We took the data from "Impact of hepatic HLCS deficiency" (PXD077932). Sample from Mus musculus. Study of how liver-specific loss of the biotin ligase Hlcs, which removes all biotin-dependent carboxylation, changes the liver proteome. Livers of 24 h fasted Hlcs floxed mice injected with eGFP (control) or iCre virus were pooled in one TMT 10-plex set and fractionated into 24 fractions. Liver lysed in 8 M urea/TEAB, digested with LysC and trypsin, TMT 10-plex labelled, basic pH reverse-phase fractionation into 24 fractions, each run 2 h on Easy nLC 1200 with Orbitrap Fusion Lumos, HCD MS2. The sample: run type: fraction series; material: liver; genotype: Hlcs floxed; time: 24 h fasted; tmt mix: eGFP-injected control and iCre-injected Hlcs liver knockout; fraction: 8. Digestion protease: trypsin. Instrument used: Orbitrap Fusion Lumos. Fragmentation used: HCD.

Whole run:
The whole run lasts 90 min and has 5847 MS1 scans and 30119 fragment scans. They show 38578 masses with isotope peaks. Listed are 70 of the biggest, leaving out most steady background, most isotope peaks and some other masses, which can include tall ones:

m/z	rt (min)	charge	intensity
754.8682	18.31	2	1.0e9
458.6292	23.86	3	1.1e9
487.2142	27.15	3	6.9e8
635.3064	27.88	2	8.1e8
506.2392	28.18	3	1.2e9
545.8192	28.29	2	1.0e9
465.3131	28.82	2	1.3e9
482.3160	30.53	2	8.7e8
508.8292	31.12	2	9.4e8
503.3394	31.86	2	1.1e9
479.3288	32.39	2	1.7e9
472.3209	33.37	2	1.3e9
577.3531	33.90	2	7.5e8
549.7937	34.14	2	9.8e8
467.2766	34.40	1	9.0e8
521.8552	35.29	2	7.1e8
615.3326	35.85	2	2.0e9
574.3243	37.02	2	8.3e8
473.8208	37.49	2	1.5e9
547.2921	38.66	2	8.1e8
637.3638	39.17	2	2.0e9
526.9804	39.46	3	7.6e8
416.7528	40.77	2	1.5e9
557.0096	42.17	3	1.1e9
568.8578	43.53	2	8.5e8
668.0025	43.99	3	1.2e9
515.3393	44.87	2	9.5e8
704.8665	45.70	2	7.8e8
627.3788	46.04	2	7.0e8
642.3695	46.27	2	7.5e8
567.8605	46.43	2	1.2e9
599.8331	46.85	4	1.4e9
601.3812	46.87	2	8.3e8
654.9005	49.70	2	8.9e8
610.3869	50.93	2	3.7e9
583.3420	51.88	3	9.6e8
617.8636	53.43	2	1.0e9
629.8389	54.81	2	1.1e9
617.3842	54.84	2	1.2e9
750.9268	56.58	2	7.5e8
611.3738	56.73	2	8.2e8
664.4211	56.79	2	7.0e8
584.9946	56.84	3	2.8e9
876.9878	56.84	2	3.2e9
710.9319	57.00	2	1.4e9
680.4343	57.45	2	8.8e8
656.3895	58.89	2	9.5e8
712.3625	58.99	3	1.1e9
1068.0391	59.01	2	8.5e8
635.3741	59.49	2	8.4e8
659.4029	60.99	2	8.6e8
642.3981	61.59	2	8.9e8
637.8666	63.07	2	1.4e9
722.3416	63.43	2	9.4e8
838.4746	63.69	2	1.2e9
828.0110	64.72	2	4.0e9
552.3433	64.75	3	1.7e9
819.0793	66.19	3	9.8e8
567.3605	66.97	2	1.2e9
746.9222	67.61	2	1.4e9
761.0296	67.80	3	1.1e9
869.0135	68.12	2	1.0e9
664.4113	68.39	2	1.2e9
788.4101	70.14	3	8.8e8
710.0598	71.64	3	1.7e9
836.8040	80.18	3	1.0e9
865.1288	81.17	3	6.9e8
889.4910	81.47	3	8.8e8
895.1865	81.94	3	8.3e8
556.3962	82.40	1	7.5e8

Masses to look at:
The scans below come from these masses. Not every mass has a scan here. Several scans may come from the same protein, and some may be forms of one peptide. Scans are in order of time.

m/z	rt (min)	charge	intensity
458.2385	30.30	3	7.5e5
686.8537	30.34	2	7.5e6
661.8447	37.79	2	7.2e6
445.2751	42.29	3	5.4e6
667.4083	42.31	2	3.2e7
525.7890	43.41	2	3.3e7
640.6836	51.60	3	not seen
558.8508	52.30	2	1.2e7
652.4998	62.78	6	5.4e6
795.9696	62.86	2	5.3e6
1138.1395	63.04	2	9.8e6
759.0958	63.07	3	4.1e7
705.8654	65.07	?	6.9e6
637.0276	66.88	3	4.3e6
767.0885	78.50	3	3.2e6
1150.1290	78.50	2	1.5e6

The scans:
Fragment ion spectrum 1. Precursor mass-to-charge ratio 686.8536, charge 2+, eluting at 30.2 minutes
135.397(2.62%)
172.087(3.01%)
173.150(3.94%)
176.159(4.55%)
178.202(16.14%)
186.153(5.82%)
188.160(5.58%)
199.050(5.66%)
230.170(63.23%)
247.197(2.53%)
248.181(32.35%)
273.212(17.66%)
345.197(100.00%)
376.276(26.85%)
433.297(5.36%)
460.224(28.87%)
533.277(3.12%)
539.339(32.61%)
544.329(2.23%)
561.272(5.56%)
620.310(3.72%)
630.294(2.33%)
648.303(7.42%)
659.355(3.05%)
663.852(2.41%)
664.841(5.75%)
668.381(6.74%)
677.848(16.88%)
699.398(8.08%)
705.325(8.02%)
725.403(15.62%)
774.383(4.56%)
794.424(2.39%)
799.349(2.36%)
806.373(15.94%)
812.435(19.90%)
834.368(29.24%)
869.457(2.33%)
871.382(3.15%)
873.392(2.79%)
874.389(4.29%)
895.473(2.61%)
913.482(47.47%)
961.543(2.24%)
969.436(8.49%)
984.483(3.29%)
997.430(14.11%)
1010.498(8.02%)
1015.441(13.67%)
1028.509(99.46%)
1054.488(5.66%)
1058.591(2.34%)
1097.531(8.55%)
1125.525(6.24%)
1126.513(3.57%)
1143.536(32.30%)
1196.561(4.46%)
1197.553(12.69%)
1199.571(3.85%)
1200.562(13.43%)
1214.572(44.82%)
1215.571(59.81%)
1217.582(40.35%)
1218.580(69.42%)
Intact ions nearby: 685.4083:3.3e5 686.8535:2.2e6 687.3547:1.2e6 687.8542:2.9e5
Candidate sequences:
* [TMT6plex]-N[Deamidated]DTSGEYK[TMT6plex], 0.99
Source protein: Annexin (Anxa6, F8WIT2)
What each peak is:
ion	m/z
tag ion	230.170
b1	345.197
y1	376.276
b2	460.224
a3	533.277
y2	539.339
b3	561.272
a4	620.310
b4-H2O	630.294
b4	648.303
y3	668.381
precursor-H2O^2	677.848
b5	705.325
y4	725.403
y5-H2O	794.424
a6	806.373
y5	812.435
b6	834.368
y6-H2O	895.473
y6	913.482
a7	969.436
b7	997.430
y7-H2O	1010.498
y7	1028.509

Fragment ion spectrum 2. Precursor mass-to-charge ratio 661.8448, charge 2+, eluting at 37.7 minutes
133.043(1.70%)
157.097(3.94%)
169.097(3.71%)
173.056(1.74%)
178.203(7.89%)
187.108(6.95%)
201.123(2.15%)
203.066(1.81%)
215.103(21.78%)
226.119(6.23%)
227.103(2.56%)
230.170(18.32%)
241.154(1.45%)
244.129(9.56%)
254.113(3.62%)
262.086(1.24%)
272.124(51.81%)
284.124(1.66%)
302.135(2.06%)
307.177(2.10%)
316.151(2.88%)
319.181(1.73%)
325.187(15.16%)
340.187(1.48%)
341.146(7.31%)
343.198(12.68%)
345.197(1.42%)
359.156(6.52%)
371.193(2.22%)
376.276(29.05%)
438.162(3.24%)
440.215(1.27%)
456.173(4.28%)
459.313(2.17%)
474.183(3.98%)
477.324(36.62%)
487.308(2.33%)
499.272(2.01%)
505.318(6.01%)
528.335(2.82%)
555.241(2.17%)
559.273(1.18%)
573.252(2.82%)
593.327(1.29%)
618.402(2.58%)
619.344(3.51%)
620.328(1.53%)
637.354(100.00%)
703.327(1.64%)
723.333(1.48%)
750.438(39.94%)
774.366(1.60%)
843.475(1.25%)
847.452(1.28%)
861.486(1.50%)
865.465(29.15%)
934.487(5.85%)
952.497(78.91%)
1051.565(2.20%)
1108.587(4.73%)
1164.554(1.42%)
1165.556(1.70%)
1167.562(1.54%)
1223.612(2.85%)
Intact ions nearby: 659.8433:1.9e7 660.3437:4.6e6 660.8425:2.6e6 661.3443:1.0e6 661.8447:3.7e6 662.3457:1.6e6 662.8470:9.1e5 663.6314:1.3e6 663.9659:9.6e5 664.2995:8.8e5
Candidate sequences:
* VDGVSDIC[Carbamidomethyl]TK[TMT6plex], 0.99
Source protein: BOS complex subunit NOMO1 (Nomo1, Q6GQT9)
What each peak is:
ion	m/z
Imm-C(cam)	133.043
internal GV	157.097
internal DG	173.056
a2	187.108
internal SD	203.066
b2	215.103
tag ion	230.170
a3	244.129
b3-H2O	254.113
internal C[Carbamidomethyl]T	262.086
b3	272.124
internal VSD-H2O	284.124
internal VSD	302.135
internal SDI	316.151
a4	343.198
internal DGVS	359.156
b4	371.193
y1	376.276
b5-H2O	440.215
y2-H2O	459.313
y2	477.324
b6-H2O	555.241
b6	573.252
y3-H2O	619.344
y3-NH3	620.328
y3	637.354
y4	750.438
y5-H2O	847.452
y5	865.465
y6-H2O	934.487
y6	952.497
y7	1051.565
y8	1108.587
y9	1223.612

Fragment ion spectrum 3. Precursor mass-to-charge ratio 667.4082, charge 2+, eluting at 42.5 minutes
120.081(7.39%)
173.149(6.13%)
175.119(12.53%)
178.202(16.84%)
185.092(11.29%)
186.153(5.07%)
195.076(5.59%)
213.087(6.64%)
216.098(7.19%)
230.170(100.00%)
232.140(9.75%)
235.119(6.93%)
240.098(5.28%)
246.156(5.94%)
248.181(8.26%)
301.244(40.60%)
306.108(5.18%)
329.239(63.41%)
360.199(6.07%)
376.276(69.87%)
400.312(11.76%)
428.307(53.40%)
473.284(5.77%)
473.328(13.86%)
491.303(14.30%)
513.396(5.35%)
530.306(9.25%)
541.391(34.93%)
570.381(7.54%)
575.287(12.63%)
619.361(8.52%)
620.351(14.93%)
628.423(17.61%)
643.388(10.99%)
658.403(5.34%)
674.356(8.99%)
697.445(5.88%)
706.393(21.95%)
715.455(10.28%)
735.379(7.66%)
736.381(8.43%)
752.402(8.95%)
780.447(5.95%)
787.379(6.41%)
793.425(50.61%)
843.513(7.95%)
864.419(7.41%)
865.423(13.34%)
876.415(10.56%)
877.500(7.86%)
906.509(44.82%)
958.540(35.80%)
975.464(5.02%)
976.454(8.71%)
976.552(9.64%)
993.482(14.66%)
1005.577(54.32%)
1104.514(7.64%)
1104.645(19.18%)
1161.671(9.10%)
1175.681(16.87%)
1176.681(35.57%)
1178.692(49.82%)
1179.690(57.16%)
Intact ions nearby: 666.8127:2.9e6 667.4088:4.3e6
Candidate sequences:
* [TMT6plex]-VVLSSQDK[TMT6plex], 0.99
Source protein: BOS complex subunit NOMO1 (Nomo1, Q6GQT9)
What each peak is:
ion	m/z
internal SQ	216.098
tag ion	230.170
a1	301.244
b1	329.239
y1	376.276
a2	400.312
b2	428.307
y2	491.303
a3	513.396
b3	541.391
y3	619.361
b4	628.423
precursor-H2O^2	658.403
b5-H2O	697.445
y4	706.393
b5	715.455
y5	793.425
b6	843.513
y6	906.509
b7	958.540
y7	1005.577

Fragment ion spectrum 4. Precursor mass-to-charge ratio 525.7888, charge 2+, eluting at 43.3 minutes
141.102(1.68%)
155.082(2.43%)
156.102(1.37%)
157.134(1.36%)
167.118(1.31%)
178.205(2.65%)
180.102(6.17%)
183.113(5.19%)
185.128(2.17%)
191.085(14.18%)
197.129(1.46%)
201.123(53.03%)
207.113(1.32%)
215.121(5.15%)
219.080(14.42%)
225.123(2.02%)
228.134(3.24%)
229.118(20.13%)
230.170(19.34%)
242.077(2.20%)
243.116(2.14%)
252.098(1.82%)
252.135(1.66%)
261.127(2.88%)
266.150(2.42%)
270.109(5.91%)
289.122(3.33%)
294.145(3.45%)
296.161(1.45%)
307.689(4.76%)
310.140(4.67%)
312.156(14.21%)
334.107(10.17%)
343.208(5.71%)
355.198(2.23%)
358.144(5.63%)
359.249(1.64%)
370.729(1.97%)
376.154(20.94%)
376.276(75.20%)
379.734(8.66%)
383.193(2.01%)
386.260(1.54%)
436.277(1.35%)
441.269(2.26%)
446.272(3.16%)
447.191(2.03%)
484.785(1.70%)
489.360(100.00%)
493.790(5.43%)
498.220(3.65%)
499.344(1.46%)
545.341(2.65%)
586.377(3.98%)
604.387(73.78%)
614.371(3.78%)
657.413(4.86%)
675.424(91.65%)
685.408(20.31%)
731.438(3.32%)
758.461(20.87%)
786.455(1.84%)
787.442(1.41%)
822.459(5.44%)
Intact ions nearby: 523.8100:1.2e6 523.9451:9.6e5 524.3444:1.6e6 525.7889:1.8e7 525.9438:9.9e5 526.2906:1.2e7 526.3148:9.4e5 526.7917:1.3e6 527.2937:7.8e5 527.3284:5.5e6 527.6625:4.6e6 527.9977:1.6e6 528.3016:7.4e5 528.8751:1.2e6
Candidate sequences:
* DLM[Oxidation]ADLK[TMT6plex], 0.99
Source protein: Annexin (Anxa6, F8WIT2)
What each peak is:
ion	m/z
internal M[Oxidation]A-CO	191.085
a2	201.123
internal M[Oxidation]A	219.080
b2	229.118
tag ion	230.170
internal LM[Oxidation]	261.127
b3-CH4SO	312.156
internal M[Oxidation]AD	334.107
b3-H2O	358.144
y1-NH3	359.249
b3	376.154
y1	376.276
b4-CH4SO	383.193
b4	447.191
y2	489.360
precursor-CH4SO^2	493.790
b5-CH4SO	498.220
y3-H2O	586.377
y3	604.387
y4-H2O	657.413
y4	675.424
y5-CH4SO	758.461
y5	822.459

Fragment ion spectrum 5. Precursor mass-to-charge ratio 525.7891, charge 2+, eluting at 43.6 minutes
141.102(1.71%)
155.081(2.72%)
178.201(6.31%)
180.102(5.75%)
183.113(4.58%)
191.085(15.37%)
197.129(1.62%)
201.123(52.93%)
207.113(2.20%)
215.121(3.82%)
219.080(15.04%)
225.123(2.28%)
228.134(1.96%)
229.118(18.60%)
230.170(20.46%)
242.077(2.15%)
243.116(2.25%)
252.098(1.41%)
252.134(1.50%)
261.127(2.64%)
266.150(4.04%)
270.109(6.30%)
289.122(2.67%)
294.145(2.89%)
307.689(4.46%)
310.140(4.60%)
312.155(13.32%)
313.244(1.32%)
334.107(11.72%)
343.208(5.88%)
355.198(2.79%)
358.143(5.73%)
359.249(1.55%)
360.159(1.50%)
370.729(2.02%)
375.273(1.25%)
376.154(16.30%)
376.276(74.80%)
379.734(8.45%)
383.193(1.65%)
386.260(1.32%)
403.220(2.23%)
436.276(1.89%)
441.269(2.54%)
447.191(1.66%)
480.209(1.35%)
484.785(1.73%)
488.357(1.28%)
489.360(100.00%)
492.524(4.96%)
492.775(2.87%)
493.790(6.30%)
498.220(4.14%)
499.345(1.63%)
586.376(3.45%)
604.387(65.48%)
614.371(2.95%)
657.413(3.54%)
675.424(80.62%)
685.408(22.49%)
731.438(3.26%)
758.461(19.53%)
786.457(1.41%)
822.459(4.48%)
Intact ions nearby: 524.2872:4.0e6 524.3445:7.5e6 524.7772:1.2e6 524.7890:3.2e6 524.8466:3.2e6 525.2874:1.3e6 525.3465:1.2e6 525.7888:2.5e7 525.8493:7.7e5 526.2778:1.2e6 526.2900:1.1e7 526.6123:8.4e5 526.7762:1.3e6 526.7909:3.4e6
Same precursor as scan 4 and at about the same time. Recurring here: scan 4's b2, b3, b4, y1, y2, y3, y4 and y5.
Candidate sequences:
* DLM[Oxidation]ADLK[TMT6plex], 0.99
Source protein: Annexin (Anxa6, F8WIT2)
What each peak is:
ion	m/z
internal M[Oxidation]A-CO	191.085
a2	201.123
internal M[Oxidation]A	219.080
b2	229.118
tag ion	230.170
internal LM[Oxidation]	261.127
b3-CH4SO	312.155
internal M[Oxidation]AD	334.107
b3-H2O	358.143
y1-NH3	359.249
b3	376.154
y1	376.276
b4-CH4SO	383.193
y5-NH3^2	403.220
b4	447.191
y2	489.360
precursor-CH4SO^2	493.790
b5-CH4SO	498.220
y3-H2O	586.376
y3	604.387
y4-H2O	657.413
y4	675.424
y5-CH4SO	758.461
y5	822.459

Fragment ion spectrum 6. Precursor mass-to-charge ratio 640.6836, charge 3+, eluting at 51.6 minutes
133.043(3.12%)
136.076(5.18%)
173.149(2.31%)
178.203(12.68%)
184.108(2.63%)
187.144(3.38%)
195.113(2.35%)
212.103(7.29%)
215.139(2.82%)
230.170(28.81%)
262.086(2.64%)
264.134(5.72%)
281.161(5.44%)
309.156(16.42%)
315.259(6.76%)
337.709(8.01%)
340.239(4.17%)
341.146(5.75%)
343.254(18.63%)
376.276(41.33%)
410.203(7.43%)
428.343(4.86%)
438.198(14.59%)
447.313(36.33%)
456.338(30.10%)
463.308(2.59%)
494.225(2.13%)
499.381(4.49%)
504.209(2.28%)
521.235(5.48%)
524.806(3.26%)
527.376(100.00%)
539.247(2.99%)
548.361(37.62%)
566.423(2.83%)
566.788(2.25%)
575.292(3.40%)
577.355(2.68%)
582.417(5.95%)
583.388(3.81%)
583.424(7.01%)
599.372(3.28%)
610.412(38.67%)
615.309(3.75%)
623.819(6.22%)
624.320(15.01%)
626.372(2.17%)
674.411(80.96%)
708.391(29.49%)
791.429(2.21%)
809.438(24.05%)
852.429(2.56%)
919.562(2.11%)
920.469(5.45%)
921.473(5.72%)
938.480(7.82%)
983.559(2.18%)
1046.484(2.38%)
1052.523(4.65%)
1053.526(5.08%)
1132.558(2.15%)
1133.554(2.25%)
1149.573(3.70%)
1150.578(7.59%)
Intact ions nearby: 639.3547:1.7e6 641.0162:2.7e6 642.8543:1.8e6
Candidate sequences:
* [TMT6plex]-LLAM[Oxidation]PPNETC[Carbamidomethyl]TAK[TMT6plex], 0.99
Source protein: HBS1-like protein (Hbs1l, Q69ZS7)
What each peak is:
ion	m/z
Imm-C(cam)	133.043
internal PN-CO	184.108
internal PP	195.113
internal PN	212.103
tag ion	230.170
internal TC[Carbamidomethyl]	262.086
internal PPN	309.156
a1	315.259
internal PNE	341.146
b1	343.254
y1	376.276
a2	428.343
internal PPNE	438.198
y2	447.313
b2	456.338
a3	499.381
b3	527.376
internal PPNET	539.247
y3	548.361
y8^2	575.292
b4-CH4SO	610.412
y9-NH3^2	615.309
y9^2	623.819
b4	674.411
y4	708.391
y5-H2O	791.429
y5	809.438
y6-H2O	920.469
y6-H2O iso1	921.473
y6	938.480
y7	1052.523
y7 iso1	1053.526
y8-NH3	1132.558
y8-NH3 iso1	1133.554
y8	1149.573

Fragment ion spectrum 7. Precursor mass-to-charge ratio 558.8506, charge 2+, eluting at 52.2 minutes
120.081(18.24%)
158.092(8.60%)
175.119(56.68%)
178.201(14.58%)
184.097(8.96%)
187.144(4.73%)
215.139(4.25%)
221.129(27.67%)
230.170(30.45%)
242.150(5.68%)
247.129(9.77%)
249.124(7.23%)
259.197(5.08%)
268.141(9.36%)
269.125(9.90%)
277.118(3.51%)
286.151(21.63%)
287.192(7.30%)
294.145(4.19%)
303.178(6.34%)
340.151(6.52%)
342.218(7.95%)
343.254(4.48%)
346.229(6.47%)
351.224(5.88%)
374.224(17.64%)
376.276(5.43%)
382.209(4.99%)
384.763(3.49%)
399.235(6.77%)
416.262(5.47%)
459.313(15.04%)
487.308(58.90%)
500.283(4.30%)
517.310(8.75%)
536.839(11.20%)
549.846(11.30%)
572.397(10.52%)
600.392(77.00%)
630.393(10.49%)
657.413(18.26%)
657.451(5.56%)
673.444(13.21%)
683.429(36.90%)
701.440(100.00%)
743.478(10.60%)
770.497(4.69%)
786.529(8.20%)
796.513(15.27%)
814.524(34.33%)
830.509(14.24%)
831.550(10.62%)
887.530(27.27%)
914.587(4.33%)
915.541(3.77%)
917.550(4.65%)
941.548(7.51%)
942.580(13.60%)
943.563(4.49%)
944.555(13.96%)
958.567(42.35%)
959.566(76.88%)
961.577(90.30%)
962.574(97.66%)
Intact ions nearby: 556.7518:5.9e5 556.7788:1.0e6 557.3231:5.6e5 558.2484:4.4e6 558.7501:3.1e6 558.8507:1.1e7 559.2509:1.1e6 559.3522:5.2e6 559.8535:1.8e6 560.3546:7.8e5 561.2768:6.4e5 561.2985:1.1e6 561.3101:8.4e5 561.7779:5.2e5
Candidate sequences:
* [TMT6plex]-GSLLTLQR, 0.99
Source protein: Aspartyl/asparaginyl beta-hydroxylase (Asph, Q8BSY0)
What each peak is:
ion	m/z
y1-NH3	158.092
y1	175.119
internal LT-CO	187.144
internal LT	215.139
tag ion	230.170
internal LQ	242.150
a1	259.197
y2-NH3	286.151
b1	287.192
y2	303.178
a2	346.229
b2	374.224
y3-NH3	399.235
y3	416.262
a3	459.313
b3	487.308
y4-NH3	500.283
y4	517.310
precursor-H2O^2	549.846
a4	572.397
b4	600.392
y5	630.393
a5	673.444
b5-H2O	683.429
b5	701.440
y6	743.478
a6	786.529
b6-H2O	796.513
b6	814.524
y7	830.509
a7	914.587
b7	942.580

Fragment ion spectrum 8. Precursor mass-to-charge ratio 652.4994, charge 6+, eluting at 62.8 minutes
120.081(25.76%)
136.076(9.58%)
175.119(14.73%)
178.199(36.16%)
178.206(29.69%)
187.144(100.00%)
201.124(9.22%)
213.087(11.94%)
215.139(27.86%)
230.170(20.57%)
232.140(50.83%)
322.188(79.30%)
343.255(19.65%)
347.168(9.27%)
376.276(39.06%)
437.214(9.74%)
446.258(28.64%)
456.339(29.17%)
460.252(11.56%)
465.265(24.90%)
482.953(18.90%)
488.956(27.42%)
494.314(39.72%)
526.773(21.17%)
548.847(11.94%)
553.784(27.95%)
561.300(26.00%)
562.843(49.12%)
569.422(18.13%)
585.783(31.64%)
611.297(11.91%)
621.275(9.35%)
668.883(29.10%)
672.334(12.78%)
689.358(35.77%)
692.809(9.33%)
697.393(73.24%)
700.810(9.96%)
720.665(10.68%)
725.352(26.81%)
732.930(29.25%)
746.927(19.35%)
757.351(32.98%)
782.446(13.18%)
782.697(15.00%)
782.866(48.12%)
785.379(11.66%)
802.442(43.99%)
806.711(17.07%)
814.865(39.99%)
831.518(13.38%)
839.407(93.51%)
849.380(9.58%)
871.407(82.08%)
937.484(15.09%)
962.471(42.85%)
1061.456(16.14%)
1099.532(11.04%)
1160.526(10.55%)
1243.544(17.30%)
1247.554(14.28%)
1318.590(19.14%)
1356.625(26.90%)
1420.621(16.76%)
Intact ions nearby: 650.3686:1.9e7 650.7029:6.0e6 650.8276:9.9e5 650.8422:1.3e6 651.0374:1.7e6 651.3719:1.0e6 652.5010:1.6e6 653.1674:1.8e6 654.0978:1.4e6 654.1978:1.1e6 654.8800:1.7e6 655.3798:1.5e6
Candidate sequences:
* [TMT6plex]-LLLFDRHPDGVASVSFREPEEADHC[Carbamidomethyl]IQTLDGR via the M+1 peak, 0.99
Source protein: 17S U2 SnRNP complex component HTATSF1 (Htatsf1, Q8BGC0)
What each peak is:
ion	m/z
Imm-F	120.081
y1	175.119
internal TL-CO	187.144
internal PD	213.087
internal TL	215.139
tag ion	230.170
y2	232.140
b1	343.255
y3	347.168
b9^3	446.258
b2	456.339
y4	460.252
b10^3	465.265
b6^2	494.314
y5	561.300
b7^2	562.843
b3	569.422
b9^2	668.883
y6-NH3	672.334
y6	689.358
b10^2	697.393
y18^3	720.665
b11^2	746.927
b12^2	782.446
y20^3	782.697
y7	802.442
b5	831.518
y22^3	839.407
b23^3	937.484
y8	962.471
y9	1099.532

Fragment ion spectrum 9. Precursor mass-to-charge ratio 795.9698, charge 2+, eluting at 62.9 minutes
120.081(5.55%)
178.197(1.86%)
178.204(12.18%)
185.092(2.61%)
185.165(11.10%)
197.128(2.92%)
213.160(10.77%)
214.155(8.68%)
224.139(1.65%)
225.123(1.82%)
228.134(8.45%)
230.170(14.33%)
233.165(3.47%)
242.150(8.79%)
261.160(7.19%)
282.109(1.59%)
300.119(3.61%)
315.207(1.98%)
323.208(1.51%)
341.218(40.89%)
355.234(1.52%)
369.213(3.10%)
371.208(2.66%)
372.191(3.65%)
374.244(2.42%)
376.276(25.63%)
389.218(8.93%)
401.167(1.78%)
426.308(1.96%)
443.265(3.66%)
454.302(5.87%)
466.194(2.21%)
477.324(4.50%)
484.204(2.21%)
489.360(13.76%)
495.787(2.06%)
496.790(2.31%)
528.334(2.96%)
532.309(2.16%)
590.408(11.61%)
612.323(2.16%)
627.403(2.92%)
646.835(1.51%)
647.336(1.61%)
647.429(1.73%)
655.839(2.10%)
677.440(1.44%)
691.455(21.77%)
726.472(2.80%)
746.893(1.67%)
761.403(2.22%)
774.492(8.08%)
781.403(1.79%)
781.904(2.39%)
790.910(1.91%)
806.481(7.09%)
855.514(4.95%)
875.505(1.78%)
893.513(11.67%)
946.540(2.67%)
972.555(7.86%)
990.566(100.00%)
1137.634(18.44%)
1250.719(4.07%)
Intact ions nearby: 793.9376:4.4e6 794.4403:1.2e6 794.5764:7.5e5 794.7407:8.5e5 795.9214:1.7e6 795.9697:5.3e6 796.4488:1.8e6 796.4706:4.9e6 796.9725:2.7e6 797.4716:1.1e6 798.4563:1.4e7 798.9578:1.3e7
Candidate sequences:
* LVQLFPSDTTLK[TMT6plex], 0.99
Source protein: Aspartyl/asparaginyl beta-hydroxylase (Asph, Q8BSY0)
What each peak is:
ion	m/z
Imm-F	120.081
internal PS	185.092
a2	185.165
b2	213.160
internal QL-CO	214.155
internal VQ	228.134
tag ion	230.170
internal LF-CO	233.165
internal QL	242.150
internal LF	261.160
internal PSD-H2O	282.109
internal PSD	300.119
b3-H2O	323.208
b3	341.218
y1	376.276
internal QLF	389.218
internal PSDT	401.167
a4	426.308
b4	454.302
y2	489.360
y7^2	495.787
y3	590.408
y4	691.455
y5	806.481
y6-H2O	875.505
y6	893.513
y7-H2O	972.555
y7	990.566
y8	1137.634
y9	1250.719

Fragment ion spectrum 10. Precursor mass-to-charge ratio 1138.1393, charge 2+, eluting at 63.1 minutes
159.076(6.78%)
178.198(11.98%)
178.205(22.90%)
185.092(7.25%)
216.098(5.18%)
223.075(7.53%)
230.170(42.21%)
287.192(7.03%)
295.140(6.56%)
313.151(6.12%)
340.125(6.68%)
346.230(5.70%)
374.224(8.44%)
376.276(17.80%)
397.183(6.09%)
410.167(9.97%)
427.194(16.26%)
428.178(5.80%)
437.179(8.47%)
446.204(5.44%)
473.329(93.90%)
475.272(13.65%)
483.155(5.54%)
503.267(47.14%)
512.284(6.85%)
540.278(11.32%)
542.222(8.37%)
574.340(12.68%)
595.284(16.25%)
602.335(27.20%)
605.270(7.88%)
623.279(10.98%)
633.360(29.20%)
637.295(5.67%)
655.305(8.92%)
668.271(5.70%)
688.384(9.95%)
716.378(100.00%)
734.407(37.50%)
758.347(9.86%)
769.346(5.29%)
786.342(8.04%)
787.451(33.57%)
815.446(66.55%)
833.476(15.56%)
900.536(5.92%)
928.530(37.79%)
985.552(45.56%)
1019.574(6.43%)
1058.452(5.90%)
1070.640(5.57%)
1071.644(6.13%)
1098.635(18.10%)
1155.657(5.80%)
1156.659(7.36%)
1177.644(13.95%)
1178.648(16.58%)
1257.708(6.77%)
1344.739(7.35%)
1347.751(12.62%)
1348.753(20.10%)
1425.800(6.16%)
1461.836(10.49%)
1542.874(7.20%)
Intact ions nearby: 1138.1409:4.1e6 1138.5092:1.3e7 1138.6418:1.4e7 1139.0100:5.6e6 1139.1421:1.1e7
Candidate sequences:
* [TMT6plex]-GSEVNVIGIGTSVVTC[Carbamidomethyl]PK[TMT6plex], 0.99
Source protein: Nicotinate phosphoribosyltransferase (Naprt, Q8CC86)
What each peak is:
ion	m/z
internal GT	159.076
tag ion	230.170
b1	287.192
a2	346.230
b2	374.224
y1	376.276
y2	473.329
a3	475.272
b3	503.267
a4	574.340
b4	602.335
y3	633.360
a5	688.384
b5	716.378
y4	734.407
a6	787.451
b6	815.446
y5	833.476
a7	900.536
b7	928.530
b8	985.552
y7	1019.574
a9	1070.640
a9 iso1	1071.644
b9	1098.635
b10	1155.657
b10 iso1	1156.659
y9	1177.644
y9 iso1	1178.648
y11	1347.751
y11 iso1	1348.753
y13-NH3	1542.874

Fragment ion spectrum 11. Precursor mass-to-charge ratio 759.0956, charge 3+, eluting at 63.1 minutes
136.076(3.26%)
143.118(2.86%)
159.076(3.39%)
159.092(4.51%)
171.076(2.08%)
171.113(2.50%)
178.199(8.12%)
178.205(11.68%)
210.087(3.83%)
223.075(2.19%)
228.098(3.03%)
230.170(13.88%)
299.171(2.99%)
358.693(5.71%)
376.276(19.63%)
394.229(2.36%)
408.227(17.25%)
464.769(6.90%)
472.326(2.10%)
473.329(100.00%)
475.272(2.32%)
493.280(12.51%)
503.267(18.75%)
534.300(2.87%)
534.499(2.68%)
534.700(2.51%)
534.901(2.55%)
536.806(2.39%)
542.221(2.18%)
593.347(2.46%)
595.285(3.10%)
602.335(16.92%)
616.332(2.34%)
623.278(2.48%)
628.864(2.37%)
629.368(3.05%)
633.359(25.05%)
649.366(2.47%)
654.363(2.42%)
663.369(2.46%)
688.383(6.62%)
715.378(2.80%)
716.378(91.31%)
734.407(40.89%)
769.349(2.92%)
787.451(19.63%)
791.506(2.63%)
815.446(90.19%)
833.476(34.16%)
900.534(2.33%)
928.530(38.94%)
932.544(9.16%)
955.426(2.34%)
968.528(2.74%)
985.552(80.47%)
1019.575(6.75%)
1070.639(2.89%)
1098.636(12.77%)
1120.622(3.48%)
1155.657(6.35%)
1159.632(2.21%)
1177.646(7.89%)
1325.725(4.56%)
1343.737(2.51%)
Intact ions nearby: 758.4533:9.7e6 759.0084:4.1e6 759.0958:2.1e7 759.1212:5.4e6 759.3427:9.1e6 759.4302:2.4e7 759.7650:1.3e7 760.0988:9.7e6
The same neutral mass as scan 10, in a different charge state and at about the same time. Recurring here: that scan's b10, y1, y2, y3, y4, y5, y7 and y9.
Candidate sequences:
* [TMT6plex]-GSEVNVIGIGTSVVTC[Carbamidomethyl]PK[TMT6plex], 0.99
Source protein: Nicotinate phosphoribosyltransferase (Naprt, Q8CC86)
What each peak is:
ion	m/z
internal IG-CO	143.118
internal GT	159.076
internal IG	171.113
tag ion	230.170
y1	376.276
y2	473.329
a3	475.272
b3	503.267
b4	602.335
y3-NH3	616.332
y3	633.359
a5	688.383
b5	716.378
y4	734.407
a6	787.451
b6	815.446
y5	833.476
a7	900.534
b7	928.530
y6	932.544
b8-NH3	968.528
b8	985.552
y7	1019.575
a9	1070.639
b9	1098.636
y8	1120.622
b10	1155.657
y9-H2O	1159.632
y9	1177.646
b12-H2O	1325.725
b12	1343.737

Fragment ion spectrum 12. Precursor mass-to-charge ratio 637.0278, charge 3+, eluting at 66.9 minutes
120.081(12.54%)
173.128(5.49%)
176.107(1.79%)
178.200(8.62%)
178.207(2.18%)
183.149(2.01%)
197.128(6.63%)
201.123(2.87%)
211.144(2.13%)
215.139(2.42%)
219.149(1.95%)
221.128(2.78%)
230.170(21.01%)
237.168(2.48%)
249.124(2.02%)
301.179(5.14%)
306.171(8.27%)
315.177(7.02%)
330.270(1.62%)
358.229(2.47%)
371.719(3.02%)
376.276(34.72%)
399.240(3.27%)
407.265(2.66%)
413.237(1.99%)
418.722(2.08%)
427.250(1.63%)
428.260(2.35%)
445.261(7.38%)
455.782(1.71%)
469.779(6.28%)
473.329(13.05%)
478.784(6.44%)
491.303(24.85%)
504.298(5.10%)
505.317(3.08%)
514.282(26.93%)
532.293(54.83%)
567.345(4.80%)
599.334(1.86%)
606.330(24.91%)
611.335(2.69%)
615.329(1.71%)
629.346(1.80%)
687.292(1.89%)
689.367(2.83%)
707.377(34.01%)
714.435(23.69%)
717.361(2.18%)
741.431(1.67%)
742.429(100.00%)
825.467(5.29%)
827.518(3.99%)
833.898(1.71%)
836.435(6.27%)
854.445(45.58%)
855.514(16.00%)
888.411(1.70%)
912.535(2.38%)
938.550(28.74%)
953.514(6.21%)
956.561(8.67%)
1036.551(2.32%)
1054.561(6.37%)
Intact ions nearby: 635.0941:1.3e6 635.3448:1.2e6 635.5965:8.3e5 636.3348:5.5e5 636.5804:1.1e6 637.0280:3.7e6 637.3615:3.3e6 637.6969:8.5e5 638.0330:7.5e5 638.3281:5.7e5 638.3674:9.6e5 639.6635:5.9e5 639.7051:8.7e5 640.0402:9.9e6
Candidate sequences:
* [TMT6plex]-GASSPLITVFTDDK[TMT6plex], 0.99
Source protein: BOS complex subunit NOMO1 (Nomo1, Q6GQT9)
What each peak is:
ion	m/z
Imm-F	120.081
internal TV-CO	173.128
internal PL-CO	183.149
internal IT-H2O	197.128
internal TV	201.123
internal PL	211.144
internal IT	215.139
internal FT-CO	221.128
tag ion	230.170
internal FT	249.124
b2	358.229
y1	376.276
y5-H2O^2	418.722
b3-H2O	427.250
b3	445.261
y2	491.303
a4	504.298
b4-H2O	514.282
b4	532.293
y3	606.330
b5-H2O	611.335
b5	629.346
y4-H2O	689.367
y4	707.377
a6	714.435
b6	742.429
a7	827.518
y5-H2O	836.435
y5	854.445
b7	855.514
b8-H2O	938.550
y6	953.514
b8	956.561
y7-H2O	1036.551
y7	1054.561

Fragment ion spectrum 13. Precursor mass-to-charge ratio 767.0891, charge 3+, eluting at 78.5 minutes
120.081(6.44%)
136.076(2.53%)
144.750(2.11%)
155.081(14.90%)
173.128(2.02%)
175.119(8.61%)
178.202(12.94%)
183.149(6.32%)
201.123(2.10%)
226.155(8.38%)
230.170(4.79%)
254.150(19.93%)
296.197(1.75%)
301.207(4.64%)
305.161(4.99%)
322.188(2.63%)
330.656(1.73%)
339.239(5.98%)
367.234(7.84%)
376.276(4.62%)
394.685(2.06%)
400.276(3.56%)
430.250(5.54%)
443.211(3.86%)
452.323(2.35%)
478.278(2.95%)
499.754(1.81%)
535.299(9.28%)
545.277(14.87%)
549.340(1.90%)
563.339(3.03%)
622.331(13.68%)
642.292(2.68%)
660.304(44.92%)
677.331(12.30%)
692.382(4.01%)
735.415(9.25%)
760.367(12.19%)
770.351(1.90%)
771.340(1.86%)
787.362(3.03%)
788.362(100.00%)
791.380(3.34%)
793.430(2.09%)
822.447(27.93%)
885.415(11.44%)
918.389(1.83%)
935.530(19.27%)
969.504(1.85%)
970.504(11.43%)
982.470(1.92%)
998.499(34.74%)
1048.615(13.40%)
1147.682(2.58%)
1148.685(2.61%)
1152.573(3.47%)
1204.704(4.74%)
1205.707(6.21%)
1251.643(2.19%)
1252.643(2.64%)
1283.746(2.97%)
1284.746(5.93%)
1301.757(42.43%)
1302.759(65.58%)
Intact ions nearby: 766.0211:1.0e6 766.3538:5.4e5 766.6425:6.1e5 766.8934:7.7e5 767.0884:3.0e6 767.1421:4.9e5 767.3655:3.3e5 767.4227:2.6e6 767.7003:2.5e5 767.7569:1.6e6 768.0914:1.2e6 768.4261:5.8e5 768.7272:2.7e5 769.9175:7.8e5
Candidate sequences:
* [TMT6plex]-AEDDQPLPGVLLSLSGGVFR, 0.99
Source protein: BOS complex subunit NOMO1 (Nomo1, Q6GQT9)
What each peak is:
ion	m/z
Imm-F	120.081
internal PG	155.081
internal LS-CO	173.128
y1	175.119
internal LS	201.123
tag ion	230.170
internal PGV	254.150
b1	301.207
y2-NH3	305.161
y2	322.188
internal LPGV	367.234
b2	430.250
y4	478.278
y5	535.299
b3	545.277
y6	622.331
b4-H2O	642.292
b4	660.304
y7	735.415
a5	760.367
b5-H2O	770.351
b5-NH3	771.340
b5	788.362
y8	822.447
b6	885.415
y9	935.530
a7	970.504
b7	998.499
y10	1048.615
y11	1147.682
y11 iso1	1148.685
b9	1152.573
y12	1204.704
y12 iso1	1205.707
b10	1251.643
b10 iso1	1252.643
y13-H2O	1283.746
y13	1301.757
y13 iso1	1302.759
Another precursor seems to contribute: [TMT6plex]-GIYETPAGTILYHAHLDIEAFTMDR (4+, m/z 766.64): b2 400.276, b3 563.339, b4 692.382, b5 793.430, y8 982.470

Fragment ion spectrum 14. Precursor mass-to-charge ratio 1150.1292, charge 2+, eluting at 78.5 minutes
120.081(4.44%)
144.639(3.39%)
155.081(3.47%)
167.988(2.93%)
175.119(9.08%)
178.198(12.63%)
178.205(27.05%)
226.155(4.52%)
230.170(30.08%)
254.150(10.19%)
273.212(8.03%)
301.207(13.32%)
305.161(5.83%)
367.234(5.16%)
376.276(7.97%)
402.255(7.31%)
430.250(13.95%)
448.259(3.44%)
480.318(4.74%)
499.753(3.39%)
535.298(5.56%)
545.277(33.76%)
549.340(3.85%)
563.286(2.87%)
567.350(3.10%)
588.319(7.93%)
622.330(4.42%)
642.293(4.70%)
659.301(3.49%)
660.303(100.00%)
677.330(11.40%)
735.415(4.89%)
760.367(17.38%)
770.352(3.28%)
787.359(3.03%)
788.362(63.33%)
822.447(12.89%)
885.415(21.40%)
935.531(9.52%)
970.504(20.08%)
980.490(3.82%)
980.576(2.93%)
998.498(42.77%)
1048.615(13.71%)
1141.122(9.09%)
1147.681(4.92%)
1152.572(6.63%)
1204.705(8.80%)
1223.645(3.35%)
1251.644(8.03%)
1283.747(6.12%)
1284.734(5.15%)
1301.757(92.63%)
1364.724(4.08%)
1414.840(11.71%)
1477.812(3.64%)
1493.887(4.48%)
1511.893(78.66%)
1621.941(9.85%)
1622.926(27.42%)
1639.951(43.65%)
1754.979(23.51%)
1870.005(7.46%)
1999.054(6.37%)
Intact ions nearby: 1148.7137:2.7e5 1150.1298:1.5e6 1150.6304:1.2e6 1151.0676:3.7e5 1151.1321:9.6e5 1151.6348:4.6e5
The same neutral mass as scan 13, in a different charge state and at about the same time. The peaks in common include that scan's y6, y7, y8, y9, y10, y11, y12 and y13.
Candidate sequences:
* [TMT6plex]-AEDDQPLPGVLLSLSGGVFR, 0.99
Source protein: BOS complex subunit NOMO1 (Nomo1, Q6GQT9)
What each peak is:
ion	m/z
Imm-F	120.081
internal PG	155.081
y1	175.119
tag ion	230.170
internal PGV	254.150
a1	273.212
b1	301.207
y2-NH3	305.161
internal LPGV	367.234
a2	402.255
b2	430.250
internal PGVLL	480.318
y5	535.298
b3	545.277
internal PGVLLS	567.350
y6	622.330
b4-H2O	642.293
b4	660.303
y7	735.415
a5	760.367
b5-H2O	770.352
b5	788.362
y8	822.447
b6	885.415
y9	935.531
a7	970.504
b7-H2O	980.490
b7	998.498
y10	1048.615
precursor-H2O^2	1141.122
y11	1147.681
b9	1152.572
y12	1204.705
a10	1223.645
b10	1251.644
y13-H2O	1283.747
y13-NH3	1284.734
y13	1301.757
b11	1364.724
y14	1414.840
b12	1477.812
y15-H2O	1493.887
y15	1511.893
y16-H2O	1621.941
y16-NH3	1622.926
y16	1639.951
y17	1754.979
y18	1870.005
y19	1999.054

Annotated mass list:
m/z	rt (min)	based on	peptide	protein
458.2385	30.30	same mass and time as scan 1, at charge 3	[TMT6plex]-N[Deamidated]DTSGEYK[TMT6plex]	Anxa6
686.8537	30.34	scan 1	[TMT6plex]-N[Deamidated]DTSGEYK[TMT6plex]	Anxa6
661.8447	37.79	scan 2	VDGVSDIC[Carbamidomethyl]TK[TMT6plex]	Nomo1
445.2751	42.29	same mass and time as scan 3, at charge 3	[TMT6plex]-VVLSSQDK[TMT6plex]	Nomo1
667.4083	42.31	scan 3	[TMT6plex]-VVLSSQDK[TMT6plex]	Nomo1
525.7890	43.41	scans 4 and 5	DLM[Oxidation]ADLK[TMT6plex]	Anxa6
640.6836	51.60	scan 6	[TMT6plex]-LLAM[Oxidation]PPNETC[Carbamidomethyl]TAK[TMT6plex]	Hbs1l
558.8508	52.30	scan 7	[TMT6plex]-GSLLTLQR	Asph
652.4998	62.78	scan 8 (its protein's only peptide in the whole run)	[TMT6plex]-LLLFDRHPDGVASVSFREPEEADHC[Carbamidomethyl]IQTLDGR via the M+1 peak	Htatsf1 (rests on one peptide)
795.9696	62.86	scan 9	LVQLFPSDTTLK[TMT6plex]	Asph
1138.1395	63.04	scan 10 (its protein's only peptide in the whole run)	[TMT6plex]-GSEVNVIGIGTSVVTC[Carbamidomethyl]PK[TMT6plex]	Naprt (rests on one peptide)
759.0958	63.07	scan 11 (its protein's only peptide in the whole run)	[TMT6plex]-GSEVNVIGIGTSVVTC[Carbamidomethyl]PK[TMT6plex]	Naprt (rests on one peptide)
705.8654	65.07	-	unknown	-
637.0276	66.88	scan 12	[TMT6plex]-GASSPLITVFTDDK[TMT6plex]	Nomo1
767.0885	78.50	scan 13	[TMT6plex]-AEDDQPLPGVLLSLSGGVFR	Nomo1
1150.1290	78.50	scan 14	[TMT6plex]-AEDDQPLPGVLLSLSGGVFR	Nomo1

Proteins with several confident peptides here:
- Scans 1, 4 and 5: 2 peptides of Annexin (Anxa6, F8WIT2). These scans cover residues 307-314 and 412-418 of its 667 residues.
- Scans 2, 3, 12, 13 and 14: 4 peptides of BOS complex subunit NOMO1 (Nomo1, Q6GQT9). These scans cover residues 101-110, 423-430, 814-827 and 876-895 of its 1214 residues.
- Scans 7 and 9: 2 peptides of Aspartyl/asparaginyl beta-hydroxylase (Asph, Q8BSY0). These scans cover residues 421-440 of its 741 residues.